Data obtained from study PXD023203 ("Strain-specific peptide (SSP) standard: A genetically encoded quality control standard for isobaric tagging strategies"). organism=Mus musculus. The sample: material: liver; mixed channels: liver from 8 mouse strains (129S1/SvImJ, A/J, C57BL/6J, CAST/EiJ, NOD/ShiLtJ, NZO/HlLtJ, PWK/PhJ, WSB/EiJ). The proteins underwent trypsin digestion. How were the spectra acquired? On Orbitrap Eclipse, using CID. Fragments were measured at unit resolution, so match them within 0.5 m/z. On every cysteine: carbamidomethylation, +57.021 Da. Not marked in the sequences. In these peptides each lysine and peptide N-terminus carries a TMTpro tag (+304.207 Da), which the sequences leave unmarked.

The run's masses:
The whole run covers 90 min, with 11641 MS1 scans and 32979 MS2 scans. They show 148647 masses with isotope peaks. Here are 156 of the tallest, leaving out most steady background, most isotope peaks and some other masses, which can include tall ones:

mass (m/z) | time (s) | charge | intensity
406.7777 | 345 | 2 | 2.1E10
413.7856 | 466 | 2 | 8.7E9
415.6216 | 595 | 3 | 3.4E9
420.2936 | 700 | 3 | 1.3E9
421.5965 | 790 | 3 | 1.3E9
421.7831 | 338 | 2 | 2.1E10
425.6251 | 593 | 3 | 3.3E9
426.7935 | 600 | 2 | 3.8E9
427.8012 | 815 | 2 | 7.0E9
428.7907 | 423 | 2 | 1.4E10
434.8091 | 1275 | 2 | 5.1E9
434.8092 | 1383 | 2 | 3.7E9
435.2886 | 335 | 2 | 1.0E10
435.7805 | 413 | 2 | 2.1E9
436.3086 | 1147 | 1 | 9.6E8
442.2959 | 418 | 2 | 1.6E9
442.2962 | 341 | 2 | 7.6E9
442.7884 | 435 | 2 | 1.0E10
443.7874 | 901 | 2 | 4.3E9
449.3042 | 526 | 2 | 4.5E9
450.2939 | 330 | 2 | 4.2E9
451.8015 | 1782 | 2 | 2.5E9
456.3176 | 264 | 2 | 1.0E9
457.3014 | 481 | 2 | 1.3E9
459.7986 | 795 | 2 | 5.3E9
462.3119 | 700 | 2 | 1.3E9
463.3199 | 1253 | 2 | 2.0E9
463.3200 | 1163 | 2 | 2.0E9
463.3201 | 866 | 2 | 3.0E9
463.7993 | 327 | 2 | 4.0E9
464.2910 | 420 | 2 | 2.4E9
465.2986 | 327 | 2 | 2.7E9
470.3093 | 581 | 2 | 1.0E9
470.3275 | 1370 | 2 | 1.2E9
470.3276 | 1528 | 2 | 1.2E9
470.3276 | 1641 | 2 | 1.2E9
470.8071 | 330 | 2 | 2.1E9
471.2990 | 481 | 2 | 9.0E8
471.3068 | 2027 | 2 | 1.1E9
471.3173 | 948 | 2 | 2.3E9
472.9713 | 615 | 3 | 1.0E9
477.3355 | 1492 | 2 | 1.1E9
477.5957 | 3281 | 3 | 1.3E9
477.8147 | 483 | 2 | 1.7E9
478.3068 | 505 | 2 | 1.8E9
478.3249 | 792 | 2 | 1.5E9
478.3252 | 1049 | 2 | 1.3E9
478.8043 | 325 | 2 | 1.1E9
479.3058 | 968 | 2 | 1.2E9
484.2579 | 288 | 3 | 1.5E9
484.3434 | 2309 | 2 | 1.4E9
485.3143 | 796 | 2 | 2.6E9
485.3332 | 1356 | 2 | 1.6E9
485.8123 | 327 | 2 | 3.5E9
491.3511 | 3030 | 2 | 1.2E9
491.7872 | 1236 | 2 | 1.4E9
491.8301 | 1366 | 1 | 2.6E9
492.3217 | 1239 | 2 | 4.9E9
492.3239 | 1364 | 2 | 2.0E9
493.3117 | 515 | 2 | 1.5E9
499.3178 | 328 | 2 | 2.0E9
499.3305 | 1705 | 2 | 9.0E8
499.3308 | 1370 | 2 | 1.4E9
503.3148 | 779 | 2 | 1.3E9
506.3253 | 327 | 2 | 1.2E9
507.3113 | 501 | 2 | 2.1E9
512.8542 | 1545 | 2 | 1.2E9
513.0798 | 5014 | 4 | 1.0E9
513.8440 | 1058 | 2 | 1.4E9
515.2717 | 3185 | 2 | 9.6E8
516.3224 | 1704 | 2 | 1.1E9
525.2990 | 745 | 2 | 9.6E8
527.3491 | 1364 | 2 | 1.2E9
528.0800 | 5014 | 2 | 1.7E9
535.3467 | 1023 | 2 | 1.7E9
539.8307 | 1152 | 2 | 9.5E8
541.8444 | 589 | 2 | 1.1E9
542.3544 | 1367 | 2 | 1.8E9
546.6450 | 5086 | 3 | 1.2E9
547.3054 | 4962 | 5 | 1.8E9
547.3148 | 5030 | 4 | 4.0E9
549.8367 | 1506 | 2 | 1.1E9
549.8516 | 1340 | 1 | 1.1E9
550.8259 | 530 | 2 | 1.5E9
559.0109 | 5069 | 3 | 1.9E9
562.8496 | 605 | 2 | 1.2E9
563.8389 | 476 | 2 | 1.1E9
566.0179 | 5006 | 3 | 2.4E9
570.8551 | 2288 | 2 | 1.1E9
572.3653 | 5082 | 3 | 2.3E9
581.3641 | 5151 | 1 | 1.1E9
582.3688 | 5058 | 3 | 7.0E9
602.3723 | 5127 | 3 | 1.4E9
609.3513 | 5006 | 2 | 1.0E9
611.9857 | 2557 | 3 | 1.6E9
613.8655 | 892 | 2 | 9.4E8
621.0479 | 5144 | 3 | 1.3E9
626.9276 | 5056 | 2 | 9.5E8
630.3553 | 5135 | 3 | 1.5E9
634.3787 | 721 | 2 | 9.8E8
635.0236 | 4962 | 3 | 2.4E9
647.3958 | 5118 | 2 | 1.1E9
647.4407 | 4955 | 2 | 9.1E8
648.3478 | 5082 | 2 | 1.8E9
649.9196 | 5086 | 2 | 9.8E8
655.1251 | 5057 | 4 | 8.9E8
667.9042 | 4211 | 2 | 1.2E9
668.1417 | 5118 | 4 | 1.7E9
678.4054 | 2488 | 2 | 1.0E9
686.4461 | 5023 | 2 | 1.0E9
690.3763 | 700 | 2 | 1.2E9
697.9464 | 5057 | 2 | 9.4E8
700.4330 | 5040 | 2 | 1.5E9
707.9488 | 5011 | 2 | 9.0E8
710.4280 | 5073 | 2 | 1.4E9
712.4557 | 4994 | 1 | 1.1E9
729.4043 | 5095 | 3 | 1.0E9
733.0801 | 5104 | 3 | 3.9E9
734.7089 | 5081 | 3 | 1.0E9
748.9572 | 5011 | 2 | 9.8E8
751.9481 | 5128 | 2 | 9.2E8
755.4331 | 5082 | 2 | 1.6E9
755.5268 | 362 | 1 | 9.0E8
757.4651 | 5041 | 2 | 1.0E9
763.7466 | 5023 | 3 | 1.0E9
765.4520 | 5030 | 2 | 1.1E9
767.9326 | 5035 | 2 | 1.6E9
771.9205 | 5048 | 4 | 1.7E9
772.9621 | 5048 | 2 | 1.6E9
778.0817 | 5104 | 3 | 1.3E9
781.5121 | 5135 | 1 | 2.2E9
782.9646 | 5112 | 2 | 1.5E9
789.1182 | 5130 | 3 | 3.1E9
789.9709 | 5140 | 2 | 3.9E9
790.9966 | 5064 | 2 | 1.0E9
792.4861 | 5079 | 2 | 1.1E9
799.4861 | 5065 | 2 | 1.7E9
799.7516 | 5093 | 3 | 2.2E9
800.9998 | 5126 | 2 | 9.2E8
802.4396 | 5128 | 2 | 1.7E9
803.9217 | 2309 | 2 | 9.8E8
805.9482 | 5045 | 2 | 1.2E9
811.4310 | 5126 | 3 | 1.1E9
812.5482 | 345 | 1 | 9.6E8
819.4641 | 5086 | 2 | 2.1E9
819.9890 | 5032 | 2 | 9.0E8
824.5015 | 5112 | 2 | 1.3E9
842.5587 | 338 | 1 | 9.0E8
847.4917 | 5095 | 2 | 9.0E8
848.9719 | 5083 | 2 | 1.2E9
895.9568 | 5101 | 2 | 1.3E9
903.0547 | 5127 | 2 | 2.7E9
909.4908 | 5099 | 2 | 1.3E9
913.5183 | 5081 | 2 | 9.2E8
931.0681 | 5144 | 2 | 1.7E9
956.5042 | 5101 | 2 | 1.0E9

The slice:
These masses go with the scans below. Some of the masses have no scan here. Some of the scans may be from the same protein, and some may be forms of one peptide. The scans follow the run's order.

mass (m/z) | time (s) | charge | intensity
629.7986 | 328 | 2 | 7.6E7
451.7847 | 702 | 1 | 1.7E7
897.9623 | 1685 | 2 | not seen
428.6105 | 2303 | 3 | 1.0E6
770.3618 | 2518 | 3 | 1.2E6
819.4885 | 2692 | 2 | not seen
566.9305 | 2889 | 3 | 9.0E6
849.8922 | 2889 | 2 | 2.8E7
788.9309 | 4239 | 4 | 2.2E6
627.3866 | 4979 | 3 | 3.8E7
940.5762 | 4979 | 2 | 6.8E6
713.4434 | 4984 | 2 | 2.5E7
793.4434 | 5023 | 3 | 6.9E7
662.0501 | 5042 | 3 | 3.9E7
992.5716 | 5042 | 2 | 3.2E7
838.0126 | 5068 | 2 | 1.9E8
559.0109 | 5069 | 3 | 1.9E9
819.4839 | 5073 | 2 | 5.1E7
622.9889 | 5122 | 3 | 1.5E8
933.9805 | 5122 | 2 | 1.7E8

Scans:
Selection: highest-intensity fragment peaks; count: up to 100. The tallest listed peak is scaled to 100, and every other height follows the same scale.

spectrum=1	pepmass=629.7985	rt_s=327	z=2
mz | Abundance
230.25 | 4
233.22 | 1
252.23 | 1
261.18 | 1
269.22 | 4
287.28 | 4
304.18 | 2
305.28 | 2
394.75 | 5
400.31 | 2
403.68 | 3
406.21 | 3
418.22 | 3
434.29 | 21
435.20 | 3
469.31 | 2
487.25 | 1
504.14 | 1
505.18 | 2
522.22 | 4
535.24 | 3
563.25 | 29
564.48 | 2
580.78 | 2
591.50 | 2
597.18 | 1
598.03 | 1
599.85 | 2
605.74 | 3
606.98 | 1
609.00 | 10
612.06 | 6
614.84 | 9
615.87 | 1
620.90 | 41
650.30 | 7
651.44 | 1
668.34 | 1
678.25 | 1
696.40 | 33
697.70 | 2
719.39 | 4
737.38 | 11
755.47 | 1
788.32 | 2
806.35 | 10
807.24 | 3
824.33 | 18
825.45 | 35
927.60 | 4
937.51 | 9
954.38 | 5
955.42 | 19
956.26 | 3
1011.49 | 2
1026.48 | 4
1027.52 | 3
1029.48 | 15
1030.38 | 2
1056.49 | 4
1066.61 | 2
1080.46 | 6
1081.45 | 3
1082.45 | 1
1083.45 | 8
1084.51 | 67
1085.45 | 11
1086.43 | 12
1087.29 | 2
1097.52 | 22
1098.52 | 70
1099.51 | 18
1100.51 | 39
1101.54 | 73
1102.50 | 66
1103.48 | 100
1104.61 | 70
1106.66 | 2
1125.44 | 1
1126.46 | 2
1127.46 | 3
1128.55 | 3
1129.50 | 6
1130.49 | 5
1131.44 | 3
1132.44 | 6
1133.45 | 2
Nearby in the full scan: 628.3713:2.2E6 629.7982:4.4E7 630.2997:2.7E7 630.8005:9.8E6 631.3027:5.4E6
Interpreted peaks: 287.28 (y2-NH3), 406.21 (a1), 418.22 (y3-NH3), 434.29 (b1), 505.18 (y4-NH3), 522.22 (y4), 535.24 (a2), 563.25 (b2), 609.00 (y5), 620.90 (precursor-H2O++), 650.30 (b3), 651.44 (b3 iso1), 696.40 (y6), 719.39 (b4-H2O), 737.38 (b4), 806.35 (b5-H2O), 824.33 (b5), 825.45 (y7), 937.51 (b6-H2O), 955.42 (b6), 956.26 (b6 iso1), 1056.49 (a7), 1066.61 (b7-H2O), 1084.51 (b7), 1085.45 (b7 iso1)
Likeliest peptide: EESSSMER (99%)
Protein: Major urinary protein 3 (Mup3, P04939)

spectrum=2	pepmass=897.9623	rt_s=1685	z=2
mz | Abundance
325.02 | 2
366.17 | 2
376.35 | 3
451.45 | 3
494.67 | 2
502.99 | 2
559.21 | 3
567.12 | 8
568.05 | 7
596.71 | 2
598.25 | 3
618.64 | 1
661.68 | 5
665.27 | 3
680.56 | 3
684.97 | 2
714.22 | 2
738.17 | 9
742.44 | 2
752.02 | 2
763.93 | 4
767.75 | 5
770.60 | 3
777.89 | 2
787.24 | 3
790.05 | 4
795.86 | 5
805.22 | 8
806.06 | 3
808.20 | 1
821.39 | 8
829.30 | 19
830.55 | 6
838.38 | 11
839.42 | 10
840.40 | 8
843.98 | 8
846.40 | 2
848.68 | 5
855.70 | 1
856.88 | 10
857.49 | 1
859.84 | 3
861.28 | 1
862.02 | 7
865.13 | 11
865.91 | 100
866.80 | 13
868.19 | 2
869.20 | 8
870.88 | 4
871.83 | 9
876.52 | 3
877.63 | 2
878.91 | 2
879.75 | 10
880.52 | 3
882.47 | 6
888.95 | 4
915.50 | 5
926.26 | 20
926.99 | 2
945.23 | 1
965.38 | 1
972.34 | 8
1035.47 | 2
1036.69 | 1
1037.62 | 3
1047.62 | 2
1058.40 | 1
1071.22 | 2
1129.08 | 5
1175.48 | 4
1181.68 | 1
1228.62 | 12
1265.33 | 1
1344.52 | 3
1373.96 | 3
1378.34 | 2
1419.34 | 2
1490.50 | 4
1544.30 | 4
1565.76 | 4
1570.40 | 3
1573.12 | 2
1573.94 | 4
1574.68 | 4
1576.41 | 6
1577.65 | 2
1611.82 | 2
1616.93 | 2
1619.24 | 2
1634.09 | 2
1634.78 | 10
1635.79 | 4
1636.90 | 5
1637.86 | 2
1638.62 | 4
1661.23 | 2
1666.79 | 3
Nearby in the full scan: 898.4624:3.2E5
Interpreted peaks: 567.12 (b2), 598.25 (y2), 742.44 (y4), 829.30 (y5), 869.20 (b5), 888.95 (precursor-H2O++), 926.26 (y6), 1228.62 (y9), 1344.52 (b10)
Likeliest peptide: M[+15.9949]DSSQPSGSFK (90%)
Protein: L-serine dehydratase/L-threonine deaminase (Sds, Q8VBT2)

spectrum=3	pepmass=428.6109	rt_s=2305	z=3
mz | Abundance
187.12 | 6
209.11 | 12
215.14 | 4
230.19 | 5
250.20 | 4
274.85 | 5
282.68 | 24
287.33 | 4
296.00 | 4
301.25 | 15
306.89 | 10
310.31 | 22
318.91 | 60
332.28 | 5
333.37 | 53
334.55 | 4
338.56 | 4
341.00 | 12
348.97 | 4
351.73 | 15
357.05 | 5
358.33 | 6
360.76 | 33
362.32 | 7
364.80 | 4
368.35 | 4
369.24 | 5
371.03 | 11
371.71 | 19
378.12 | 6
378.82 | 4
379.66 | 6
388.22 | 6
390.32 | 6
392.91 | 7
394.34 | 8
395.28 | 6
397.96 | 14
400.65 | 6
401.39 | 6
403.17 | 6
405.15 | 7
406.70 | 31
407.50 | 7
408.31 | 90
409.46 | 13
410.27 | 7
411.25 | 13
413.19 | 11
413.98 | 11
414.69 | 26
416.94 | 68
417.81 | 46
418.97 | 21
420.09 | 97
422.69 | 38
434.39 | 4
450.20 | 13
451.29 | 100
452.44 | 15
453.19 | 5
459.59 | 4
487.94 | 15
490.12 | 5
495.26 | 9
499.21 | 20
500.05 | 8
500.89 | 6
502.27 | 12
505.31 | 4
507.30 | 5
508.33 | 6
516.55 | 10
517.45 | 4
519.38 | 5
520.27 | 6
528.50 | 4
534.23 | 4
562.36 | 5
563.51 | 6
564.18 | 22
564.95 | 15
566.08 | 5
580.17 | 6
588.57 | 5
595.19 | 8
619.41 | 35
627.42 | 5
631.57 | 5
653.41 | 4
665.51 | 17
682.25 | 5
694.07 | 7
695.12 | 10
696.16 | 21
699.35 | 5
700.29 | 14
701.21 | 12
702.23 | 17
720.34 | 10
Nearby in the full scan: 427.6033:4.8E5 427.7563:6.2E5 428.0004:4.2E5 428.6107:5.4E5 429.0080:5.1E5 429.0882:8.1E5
Interpreted peaks: 310.31 (b4++), 333.37 (y3++), 360.76 (b5++), 362.32 (b1), 408.31 (b6-H2O++), 422.69 (precursor-H2O+++), 451.29 (y1), 452.44 (y1 iso1), 619.41 (b4), 665.51 (y3), 720.34 (b5)
Likeliest peptide: GSVATLK (80%); alternatively SVAGTLK (20%)
The fragments do not clearly separate these candidates.
Protein: Msx2-interacting protein (Spen, Q62504), if the peptide is right

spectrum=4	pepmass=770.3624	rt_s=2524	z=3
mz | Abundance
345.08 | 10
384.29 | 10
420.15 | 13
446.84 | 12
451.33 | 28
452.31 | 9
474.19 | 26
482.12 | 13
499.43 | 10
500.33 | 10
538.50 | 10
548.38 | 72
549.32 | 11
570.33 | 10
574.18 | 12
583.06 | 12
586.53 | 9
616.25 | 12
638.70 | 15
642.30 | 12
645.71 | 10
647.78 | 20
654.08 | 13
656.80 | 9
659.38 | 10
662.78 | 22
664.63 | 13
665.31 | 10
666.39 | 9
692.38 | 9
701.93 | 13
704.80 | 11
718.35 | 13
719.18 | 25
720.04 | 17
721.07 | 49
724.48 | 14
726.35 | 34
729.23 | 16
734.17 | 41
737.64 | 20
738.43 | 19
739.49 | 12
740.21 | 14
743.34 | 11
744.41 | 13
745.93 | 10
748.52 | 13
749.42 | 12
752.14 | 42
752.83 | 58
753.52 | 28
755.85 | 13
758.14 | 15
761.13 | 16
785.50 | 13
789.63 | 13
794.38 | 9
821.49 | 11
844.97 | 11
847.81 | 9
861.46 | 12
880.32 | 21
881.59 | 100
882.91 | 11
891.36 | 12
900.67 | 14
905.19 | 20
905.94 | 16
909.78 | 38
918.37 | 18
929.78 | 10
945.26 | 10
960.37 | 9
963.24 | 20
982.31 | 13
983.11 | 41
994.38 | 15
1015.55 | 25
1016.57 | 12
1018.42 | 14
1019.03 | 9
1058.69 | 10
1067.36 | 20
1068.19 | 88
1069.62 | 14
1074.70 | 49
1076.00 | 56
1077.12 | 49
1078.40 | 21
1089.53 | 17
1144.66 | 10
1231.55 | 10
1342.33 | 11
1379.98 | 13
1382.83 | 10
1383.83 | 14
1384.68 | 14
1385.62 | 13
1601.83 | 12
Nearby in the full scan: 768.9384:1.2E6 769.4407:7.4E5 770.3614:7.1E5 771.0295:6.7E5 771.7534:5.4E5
Interpreted peaks: 345.08 (y3), 420.15 (b1), 474.19 (y4), 616.25 (y11++), 647.78 (b10++), 734.17 (b4), 785.50 (y7), 821.49 (b5), 918.37 (b15++), 945.26 (y18++ or b7-H2O), 983.11 (b16++), 1015.55 (y9), 1016.57 (y9 iso1), 1018.42 (b17++), 1068.19 (b18++), 1078.40 (b8), 1144.66 (y10), 1231.55 (y11)
Likeliest peptide: DEQGSAADSEDS[+27.9949]PTIEAVR (35%); alternatively DEQGSAADSEDSPT[+27.9949]IEAVR (5%)
The site of the modification is ambiguous.
Protein: Delta-aminolevulinic acid dehydratase (Alad, P10518), if the peptide is right

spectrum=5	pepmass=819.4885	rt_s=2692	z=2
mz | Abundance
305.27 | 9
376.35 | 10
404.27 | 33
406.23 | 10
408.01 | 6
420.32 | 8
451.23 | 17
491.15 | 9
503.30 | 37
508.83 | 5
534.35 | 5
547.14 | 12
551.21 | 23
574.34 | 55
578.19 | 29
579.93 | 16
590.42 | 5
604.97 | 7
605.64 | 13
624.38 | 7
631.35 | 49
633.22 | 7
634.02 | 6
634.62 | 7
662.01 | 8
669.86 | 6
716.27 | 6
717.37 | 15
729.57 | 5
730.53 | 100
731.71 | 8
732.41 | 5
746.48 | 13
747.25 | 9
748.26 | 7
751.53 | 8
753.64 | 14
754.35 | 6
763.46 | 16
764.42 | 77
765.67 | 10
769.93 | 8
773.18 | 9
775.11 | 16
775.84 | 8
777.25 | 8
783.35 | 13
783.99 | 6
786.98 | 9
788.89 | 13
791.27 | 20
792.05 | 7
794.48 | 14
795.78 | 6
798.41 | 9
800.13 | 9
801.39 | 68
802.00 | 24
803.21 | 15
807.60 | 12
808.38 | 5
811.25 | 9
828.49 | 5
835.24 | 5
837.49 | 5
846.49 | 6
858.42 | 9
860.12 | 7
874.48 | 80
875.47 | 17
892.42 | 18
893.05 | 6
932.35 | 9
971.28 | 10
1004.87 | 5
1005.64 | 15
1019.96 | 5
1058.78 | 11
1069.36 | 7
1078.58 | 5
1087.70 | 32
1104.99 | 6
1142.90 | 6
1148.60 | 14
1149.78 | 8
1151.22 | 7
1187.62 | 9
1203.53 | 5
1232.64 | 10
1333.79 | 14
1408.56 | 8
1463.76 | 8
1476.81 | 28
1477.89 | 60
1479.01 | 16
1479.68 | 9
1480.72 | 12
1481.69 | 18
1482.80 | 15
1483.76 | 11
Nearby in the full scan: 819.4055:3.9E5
Interpreted peaks: 406.23 (b1), 451.23 (y1), 503.30 (y6++), 534.35 (b2), 633.22 (b3), 746.48 (b4), 764.42 (y4), 846.49 (a5), 874.48 (b5), 892.42 (y5), 1005.64 (y6), 1187.62 (b8), 1232.64 (y8)
Likeliest peptide: TQVLQPSEK (99%)
Protein: Mitochondrial inner membrane m-AAA protease component AFG3L1 (Afg3l1, Q920A7)

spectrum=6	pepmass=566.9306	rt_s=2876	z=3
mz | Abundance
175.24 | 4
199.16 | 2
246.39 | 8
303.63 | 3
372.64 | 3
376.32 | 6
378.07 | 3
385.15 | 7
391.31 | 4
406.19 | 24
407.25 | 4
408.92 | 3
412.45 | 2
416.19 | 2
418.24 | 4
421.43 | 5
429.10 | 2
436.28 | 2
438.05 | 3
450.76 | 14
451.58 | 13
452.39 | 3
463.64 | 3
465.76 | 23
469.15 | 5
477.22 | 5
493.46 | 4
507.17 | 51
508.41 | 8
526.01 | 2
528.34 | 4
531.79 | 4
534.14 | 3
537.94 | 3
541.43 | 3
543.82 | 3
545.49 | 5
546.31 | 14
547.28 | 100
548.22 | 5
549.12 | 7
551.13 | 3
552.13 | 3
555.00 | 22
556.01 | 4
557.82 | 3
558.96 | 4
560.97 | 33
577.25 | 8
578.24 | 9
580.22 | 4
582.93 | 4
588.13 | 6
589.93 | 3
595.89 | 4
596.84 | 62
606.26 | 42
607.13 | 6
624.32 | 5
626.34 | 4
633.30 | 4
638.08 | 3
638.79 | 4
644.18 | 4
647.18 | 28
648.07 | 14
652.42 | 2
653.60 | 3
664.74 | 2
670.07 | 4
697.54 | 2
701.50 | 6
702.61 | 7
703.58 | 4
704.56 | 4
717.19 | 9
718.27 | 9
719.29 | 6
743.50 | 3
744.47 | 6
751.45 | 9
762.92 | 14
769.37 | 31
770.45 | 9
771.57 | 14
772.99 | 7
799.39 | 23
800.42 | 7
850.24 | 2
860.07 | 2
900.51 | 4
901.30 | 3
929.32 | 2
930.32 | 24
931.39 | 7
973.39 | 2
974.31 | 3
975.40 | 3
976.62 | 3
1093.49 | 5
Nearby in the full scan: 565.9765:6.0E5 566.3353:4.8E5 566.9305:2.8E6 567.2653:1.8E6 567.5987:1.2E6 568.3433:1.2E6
Interpreted peaks: 303.63 (y5++), 385.15 (y6++), 406.19 (y3), 407.25 (y3 iso1), 450.76 (y7++), 465.76 (b5++), 507.17 (y4), 547.28 (b6++), 560.97 (precursor-H2O+++), 596.84 (b7++), 606.26 (y5), 607.13 (y5 iso1), 647.18 (b8++), 718.27 (b9-H2O++), 762.92 (b10++), 769.37 (y6), 770.45 (y6 iso1), 799.39 (b4), 800.42 (b4 iso1), 930.32 (b5), 931.39 (b5 iso1), 1093.49 (b6)
Likeliest peptide: DYSEMYVTCAR (99%)
Protein: Regucalcin (Rgn, Q64374)

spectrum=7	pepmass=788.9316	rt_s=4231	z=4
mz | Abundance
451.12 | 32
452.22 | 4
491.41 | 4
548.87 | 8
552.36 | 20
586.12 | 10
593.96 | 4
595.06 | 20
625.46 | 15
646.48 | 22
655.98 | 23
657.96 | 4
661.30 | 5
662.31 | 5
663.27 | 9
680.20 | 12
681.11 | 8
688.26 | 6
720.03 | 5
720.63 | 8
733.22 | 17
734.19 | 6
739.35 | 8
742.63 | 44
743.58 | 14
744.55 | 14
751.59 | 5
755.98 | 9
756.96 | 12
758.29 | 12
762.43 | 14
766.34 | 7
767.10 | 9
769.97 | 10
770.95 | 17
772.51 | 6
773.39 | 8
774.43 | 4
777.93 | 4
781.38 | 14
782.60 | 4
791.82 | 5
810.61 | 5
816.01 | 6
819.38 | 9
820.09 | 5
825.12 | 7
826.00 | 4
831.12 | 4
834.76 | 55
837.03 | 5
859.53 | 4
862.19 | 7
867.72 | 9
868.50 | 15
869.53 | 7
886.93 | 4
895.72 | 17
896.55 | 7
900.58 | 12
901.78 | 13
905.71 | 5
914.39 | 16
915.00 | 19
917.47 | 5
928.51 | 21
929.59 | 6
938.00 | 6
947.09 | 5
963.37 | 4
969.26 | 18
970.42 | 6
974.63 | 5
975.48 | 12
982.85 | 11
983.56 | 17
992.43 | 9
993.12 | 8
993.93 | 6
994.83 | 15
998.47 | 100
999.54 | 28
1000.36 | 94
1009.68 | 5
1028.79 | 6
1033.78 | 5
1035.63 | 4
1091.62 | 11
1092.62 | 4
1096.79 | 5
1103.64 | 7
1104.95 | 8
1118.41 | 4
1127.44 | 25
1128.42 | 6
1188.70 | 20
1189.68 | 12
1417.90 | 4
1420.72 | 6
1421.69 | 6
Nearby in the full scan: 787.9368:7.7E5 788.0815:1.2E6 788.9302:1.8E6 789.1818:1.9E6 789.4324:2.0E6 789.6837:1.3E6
Interpreted peaks: 451.12 (y1 or b2++), 552.36 (y2), 595.06 (y7++), 663.27 (y8++ or y3-NH3), 742.63 (b13+++), 769.97 (b8++), 781.38 (y4), 834.76 (b9++), 900.58 (b2), 901.78 (b17+++), 915.00 (b10++), 928.51 (y5), 929.59 (y5 iso1), 1091.62 (y6), 1092.62 (y6 iso1), 1096.79 (b4), 1127.44 (y16++), 1188.70 (y7), 1189.68 (y7 iso1)
Likeliest peptide: YKPVTNQVECHPYFTQTK (99%)
Protein: Aldo-keto reductase family 1 member D1 (Akr1d1, Q8VCX1)

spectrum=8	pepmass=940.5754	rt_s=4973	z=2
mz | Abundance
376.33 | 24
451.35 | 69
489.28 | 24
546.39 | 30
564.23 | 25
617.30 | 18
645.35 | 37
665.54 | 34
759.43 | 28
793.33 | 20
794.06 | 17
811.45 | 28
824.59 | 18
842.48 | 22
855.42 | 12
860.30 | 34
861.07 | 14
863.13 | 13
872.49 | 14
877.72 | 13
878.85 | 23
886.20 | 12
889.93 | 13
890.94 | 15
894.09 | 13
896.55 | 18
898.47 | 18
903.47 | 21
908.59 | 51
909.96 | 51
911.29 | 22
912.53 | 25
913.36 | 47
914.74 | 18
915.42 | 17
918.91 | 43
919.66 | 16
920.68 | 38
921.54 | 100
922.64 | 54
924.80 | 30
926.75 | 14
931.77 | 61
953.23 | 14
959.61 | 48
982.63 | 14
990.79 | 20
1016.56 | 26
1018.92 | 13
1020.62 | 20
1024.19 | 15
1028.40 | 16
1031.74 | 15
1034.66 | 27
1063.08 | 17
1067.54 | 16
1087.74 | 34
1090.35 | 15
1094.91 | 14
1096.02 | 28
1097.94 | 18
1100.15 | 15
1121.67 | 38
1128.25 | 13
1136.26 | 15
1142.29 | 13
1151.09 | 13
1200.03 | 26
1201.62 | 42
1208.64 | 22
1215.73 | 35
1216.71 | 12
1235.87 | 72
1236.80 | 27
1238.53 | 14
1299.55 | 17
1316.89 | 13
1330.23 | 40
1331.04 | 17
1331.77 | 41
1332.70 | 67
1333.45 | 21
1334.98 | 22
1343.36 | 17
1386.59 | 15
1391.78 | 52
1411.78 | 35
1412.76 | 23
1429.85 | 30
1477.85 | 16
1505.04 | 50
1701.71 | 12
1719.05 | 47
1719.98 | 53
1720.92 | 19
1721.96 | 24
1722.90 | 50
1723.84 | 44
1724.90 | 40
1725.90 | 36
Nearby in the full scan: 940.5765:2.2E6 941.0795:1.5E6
Interpreted peaks: 376.33 (b1), 451.35 (y1), 489.28 (b2), 546.39 (b3), 645.35 (b4), 665.54 (y3), 759.43 (b5), 842.48 (b6-H2O), 921.54 (y6), 922.64 (y6 iso1), 931.77 (precursor-H2O++), 959.61 (b7), 1016.56 (b8), 1020.62 (y7), 1087.74 (b9), 1121.67 (y8), 1215.73 (b10), 1216.71 (b10 iso1), 1235.87 (y9), 1236.80 (y9 iso1), 1316.89 (b11 or y10-H2O), 1391.78 (y11), 1411.78 (b12-H2O), 1412.76 (b12-H2O iso1), 1429.85 (b12), 1505.04 (y12)
Likeliest peptide: ALGVNTVGAQTLK (99%)
Protein: L-serine dehydratase/L-threonine deaminase (Sds, Q8VBT2)

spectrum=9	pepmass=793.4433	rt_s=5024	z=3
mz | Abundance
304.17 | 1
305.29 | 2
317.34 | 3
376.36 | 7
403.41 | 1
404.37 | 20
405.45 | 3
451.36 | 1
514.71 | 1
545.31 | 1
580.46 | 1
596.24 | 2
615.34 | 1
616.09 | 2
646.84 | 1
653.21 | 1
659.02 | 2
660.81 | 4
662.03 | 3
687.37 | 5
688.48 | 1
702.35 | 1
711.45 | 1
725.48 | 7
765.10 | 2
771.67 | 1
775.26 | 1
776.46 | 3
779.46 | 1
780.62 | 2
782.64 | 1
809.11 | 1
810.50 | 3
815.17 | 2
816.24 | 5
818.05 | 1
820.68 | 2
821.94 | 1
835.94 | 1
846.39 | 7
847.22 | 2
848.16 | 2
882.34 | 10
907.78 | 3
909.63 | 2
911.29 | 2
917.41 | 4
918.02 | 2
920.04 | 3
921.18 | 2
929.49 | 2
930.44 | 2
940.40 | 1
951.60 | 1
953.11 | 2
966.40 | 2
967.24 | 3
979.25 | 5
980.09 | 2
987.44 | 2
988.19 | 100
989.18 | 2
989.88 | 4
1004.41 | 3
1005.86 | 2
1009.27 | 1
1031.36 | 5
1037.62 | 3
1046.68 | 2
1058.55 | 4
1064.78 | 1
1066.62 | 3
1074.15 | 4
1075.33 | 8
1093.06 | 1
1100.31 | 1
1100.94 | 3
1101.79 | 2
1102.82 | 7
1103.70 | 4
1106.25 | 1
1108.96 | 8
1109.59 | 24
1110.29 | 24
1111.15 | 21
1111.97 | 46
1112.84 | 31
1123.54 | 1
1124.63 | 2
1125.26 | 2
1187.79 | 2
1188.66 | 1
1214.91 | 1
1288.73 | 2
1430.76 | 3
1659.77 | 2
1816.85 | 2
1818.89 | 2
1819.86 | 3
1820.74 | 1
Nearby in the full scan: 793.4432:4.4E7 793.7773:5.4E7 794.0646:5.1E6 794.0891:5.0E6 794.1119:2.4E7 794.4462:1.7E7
Interpreted peaks: 317.34 (y3), 376.36 (a1), 404.37 (b1), 405.45 (b1 iso1), 660.81 (b7++), 687.37 (y7), 688.48 (y7 iso1), 725.48 (b8++), 810.50 (y12++), 816.24 (y8), 846.39 (b10++), 882.34 (b11++ or y14++), 929.49 (y9), 930.44 (y9 iso1), 967.24 (b13++), 988.19 (y16++), 1058.55 (y10), 1102.82 (b16++)
Likeliest peptide: VPNSGKEEIEAAVEAAR (99%)
Protein: 2-aminomuconic semialdehyde dehydrogenase (Aldh8a1, Q8BH00)

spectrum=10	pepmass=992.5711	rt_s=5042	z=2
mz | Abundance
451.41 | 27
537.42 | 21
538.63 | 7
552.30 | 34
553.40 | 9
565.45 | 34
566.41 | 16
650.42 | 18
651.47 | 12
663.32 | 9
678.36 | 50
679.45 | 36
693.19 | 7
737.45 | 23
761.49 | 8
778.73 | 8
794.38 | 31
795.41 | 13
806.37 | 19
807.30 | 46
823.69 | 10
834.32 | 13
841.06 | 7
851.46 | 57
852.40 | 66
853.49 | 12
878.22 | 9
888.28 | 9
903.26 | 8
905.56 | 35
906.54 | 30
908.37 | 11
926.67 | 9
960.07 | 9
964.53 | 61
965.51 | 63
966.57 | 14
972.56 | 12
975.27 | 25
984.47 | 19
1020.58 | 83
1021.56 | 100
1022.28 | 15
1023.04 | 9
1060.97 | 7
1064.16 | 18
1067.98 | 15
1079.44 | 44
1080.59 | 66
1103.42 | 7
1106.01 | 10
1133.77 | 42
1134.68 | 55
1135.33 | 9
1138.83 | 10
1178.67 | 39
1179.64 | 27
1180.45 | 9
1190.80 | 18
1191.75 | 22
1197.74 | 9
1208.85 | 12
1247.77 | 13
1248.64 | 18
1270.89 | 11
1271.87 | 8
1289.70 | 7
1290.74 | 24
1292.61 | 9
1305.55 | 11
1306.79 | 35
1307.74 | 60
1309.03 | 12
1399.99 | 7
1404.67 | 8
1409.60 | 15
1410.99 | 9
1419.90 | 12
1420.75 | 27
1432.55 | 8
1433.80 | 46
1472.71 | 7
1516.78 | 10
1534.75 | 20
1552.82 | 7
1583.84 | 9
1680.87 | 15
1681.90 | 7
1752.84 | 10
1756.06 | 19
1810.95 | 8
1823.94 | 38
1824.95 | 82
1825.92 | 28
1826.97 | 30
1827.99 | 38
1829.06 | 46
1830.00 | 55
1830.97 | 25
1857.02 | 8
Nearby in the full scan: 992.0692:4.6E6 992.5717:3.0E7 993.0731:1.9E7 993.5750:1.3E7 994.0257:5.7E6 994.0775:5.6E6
Interpreted peaks: 451.41 (y1), 537.42 (a2), 552.30 (y2), 553.40 (y2 iso1), 565.45 (b2), 566.41 (b2 iso1), 650.42 (a3), 663.32 (y3-NH3), 678.36 (b3), 737.45 (y4), 794.38 (y5), 795.41 (y5 iso1), 806.37 (b4), 851.46 (y6), 905.56 (b5), 964.53 (y7), 1020.58 (b6), 1079.44 (y8), 1133.77 (b7), 1178.67 (y9), 1179.64 (y9 iso1), 1190.80 (b8), 1247.77 (b9), 1289.70 (y10-NH3), 1306.79 (y10), 1419.90 (y11), 1516.78 (b12-NH3)
Likeliest peptide: PYIQVDIGGGQTK (99%)
Protein: Endoplasmic reticulum chaperone BiP (Hspa5, P20029)

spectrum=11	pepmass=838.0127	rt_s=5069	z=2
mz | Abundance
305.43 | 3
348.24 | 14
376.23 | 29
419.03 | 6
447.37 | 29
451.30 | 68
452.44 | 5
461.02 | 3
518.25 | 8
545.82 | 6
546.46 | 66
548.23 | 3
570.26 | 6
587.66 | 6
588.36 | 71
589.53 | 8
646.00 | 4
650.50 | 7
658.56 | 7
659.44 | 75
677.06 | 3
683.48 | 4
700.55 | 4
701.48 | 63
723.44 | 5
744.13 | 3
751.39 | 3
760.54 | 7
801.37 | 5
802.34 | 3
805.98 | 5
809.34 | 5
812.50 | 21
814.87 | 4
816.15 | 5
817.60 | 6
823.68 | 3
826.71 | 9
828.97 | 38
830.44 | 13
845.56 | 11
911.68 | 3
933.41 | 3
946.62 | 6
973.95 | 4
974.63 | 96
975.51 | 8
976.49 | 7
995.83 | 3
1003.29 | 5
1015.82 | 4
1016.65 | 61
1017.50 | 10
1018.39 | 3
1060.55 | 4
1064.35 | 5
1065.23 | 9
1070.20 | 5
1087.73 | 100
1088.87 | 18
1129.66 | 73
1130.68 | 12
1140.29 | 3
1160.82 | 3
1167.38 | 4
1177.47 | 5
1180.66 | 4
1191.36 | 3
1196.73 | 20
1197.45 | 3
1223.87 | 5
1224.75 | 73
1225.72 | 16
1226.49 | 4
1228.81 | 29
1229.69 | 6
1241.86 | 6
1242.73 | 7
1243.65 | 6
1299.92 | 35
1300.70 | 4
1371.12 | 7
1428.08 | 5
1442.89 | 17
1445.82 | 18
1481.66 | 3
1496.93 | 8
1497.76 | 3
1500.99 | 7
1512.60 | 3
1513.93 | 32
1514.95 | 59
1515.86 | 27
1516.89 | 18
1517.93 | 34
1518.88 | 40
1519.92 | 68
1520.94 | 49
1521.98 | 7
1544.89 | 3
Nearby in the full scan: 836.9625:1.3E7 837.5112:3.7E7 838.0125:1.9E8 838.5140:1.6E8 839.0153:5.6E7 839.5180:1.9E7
Interpreted peaks: 348.24 (a1), 376.23 (b1), 447.37 (b2), 451.30 (y1), 452.44 (y1 iso1), 546.46 (b3), 588.36 (y2), 589.53 (y2 iso1), 650.50 (y8++), 659.44 (b4), 683.48 (y3-H2O), 701.48 (y3), 812.50 (y4-H2O), 817.60 (a5), 828.97 (precursor-H2O++), 830.44 (y4), 845.56 (b5), 946.62 (a6), 974.63 (b6), 975.51 (b6 iso1), 1016.65 (y5), 1017.50 (y5 iso1), 1087.73 (b7), 1088.87 (b7 iso1), 1129.66 (y6), 1130.68 (y6 iso1), 1196.73 (a8), 1224.75 (b8), 1225.72 (b8 iso1), 1228.81 (y7), 1229.69 (y7 iso1), 1299.92 (y8)
Likeliest peptide: AAVLWELHK (99%)
Protein: Alcohol dehydrogenase 1 (Adh1, P00329)

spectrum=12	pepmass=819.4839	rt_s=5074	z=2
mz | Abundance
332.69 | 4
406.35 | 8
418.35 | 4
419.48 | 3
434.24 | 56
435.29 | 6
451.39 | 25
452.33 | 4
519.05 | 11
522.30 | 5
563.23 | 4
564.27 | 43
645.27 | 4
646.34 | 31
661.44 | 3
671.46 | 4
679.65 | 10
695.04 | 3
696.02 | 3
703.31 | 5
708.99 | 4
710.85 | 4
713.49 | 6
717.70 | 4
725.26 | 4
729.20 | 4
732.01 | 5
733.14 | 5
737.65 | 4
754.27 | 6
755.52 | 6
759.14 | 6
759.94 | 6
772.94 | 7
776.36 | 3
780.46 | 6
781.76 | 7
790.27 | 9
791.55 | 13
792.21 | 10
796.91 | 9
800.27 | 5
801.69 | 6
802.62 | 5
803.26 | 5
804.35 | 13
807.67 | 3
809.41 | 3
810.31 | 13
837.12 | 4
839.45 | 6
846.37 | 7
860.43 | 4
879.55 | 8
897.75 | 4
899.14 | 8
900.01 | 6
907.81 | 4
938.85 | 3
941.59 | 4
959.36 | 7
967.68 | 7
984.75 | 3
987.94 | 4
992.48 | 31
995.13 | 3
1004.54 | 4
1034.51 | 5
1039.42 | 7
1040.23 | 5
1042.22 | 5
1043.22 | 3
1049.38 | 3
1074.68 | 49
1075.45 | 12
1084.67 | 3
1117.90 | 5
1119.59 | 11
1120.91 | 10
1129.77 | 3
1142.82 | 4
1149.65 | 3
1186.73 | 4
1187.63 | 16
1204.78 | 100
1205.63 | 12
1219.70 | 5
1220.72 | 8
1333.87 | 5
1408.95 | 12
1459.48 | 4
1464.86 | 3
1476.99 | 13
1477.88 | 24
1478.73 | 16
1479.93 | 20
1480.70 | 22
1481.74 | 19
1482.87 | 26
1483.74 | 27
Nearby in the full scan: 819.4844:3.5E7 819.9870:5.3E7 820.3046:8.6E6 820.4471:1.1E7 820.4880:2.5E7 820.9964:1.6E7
Interpreted peaks: 406.35 (a1), 434.24 (b1), 435.29 (b1 iso1), 451.39 (y1), 452.33 (y1 iso1), 564.27 (y2), 646.34 (b3), 661.44 (y3-H2O), 679.65 (y3), 792.21 (y4), 810.31 (precursor-H2O++), 846.37 (b5), 879.55 (y5), 941.59 (b6-H2O), 992.48 (y6), 1074.68 (b7), 1186.73 (y8-H2O), 1187.63 (b8), 1204.78 (y8), 1205.63 (y8 iso1)
Likeliest peptide: EPDLSLDIK (99%)
Protein: Major urinary protein 3 (Mup3, P04939)

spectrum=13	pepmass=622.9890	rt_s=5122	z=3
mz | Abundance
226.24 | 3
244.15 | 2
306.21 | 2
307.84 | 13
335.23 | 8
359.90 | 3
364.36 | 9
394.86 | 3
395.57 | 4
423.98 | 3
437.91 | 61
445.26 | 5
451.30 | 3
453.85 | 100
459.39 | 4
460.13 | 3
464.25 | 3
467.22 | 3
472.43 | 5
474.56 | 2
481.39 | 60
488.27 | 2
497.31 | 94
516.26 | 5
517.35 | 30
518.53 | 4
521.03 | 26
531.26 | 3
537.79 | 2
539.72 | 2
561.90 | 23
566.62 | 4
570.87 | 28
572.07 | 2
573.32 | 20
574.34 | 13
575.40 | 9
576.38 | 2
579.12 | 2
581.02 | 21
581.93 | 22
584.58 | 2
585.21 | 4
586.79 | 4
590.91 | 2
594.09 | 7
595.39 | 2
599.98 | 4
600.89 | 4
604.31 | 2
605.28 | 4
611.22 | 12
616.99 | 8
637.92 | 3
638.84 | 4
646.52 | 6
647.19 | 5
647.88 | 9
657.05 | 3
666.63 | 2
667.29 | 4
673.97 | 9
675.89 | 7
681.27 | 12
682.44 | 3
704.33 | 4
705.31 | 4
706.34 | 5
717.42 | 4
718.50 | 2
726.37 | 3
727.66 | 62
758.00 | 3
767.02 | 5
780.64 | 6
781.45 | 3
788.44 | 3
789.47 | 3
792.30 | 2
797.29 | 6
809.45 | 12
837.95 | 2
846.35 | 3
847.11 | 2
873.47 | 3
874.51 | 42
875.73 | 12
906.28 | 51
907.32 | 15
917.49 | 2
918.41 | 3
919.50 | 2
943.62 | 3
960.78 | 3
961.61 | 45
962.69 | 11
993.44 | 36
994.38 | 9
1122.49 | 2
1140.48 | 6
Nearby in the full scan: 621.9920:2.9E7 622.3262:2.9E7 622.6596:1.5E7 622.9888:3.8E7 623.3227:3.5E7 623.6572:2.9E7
Interpreted peaks: 307.84 (b3++), 335.23 (y2), 364.36 (b4++), 437.91 (b5++), 453.85 (y7++), 464.25 (y3), 481.39 (b6++), 497.31 (y8++), 517.35 (b2), 518.53 (b2 iso1), 521.03 (y4 or b7-H2O++), 561.90 (y9-H2O++), 570.87 (y9++), 616.99 (precursor-H2O+++), 673.97 (b9++), 675.89 (y11++), 681.27 (y5), 682.44 (y5 iso1), 727.66 (b4), 809.45 (y6), 874.51 (b5), 906.28 (y7), 907.32 (y7 iso1), 961.61 (b6), 962.69 (b6 iso1), 993.44 (y8), 994.38 (y8 iso1), 1140.48 (y9)
Likeliest peptide: VIPLFSPQCGECR (99%)
Protein: Alcohol dehydrogenase 1 (Adh1, P00329)

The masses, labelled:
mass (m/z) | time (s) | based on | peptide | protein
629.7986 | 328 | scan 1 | EESSSMER | Mup3
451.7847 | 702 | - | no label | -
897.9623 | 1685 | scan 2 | M[+15.9949]DSSQPSGSFK | Sds
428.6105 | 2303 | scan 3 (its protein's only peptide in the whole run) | GSVATLK (uncertain) | Spen, if the peptide is right (rests on one peptide)
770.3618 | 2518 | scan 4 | DEQGSAADSEDS[+27.9949]PTIEAVR (only a guess) | Alad, if the peptide is right
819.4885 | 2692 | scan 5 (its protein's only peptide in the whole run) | TQVLQPSEK | Afg3l1 (rests on one peptide)
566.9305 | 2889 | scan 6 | DYSEMYVTCAR | Rgn
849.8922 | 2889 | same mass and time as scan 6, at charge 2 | DYSEMYVTCAR | Rgn
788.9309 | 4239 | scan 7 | YKPVTNQVECHPYFTQTK | Akr1d1
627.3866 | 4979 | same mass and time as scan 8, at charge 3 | ALGVNTVGAQTLK | Sds
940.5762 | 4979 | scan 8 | ALGVNTVGAQTLK | Sds
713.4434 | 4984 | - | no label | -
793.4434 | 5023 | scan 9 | VPNSGKEEIEAAVEAAR | Aldh8a1
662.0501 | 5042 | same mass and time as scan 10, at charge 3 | PYIQVDIGGGQTK | Hspa5
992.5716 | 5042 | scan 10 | PYIQVDIGGGQTK | Hspa5
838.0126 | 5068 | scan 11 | AAVLWELHK | Adh1
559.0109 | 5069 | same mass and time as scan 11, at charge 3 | AAVLWELHK | Adh1
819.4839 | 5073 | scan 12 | EPDLSLDIK | Mup3
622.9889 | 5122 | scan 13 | VIPLFSPQCGECR | Adh1
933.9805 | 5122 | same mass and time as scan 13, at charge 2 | VIPLFSPQCGECR | Adh1

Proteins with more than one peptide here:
- Scans 1 and 12: 2 peptides of Major urinary protein 3 (Mup3, P04939). These scans cover residues 23-30 and 145-153 of its 184 residues.
- Scans 2 and 8: 2 peptides of L-serine dehydratase/L-threonine deaminase (Sds, Q8VBT2). These scans cover residues 31-41 and 222-234 of its 327 residues.
- Scans 11 and 13: 2 peptides of Alcohol dehydrogenase 1 (Adh1, P00329). These scans cover residues 12-20 and 90-102 of its 375 residues.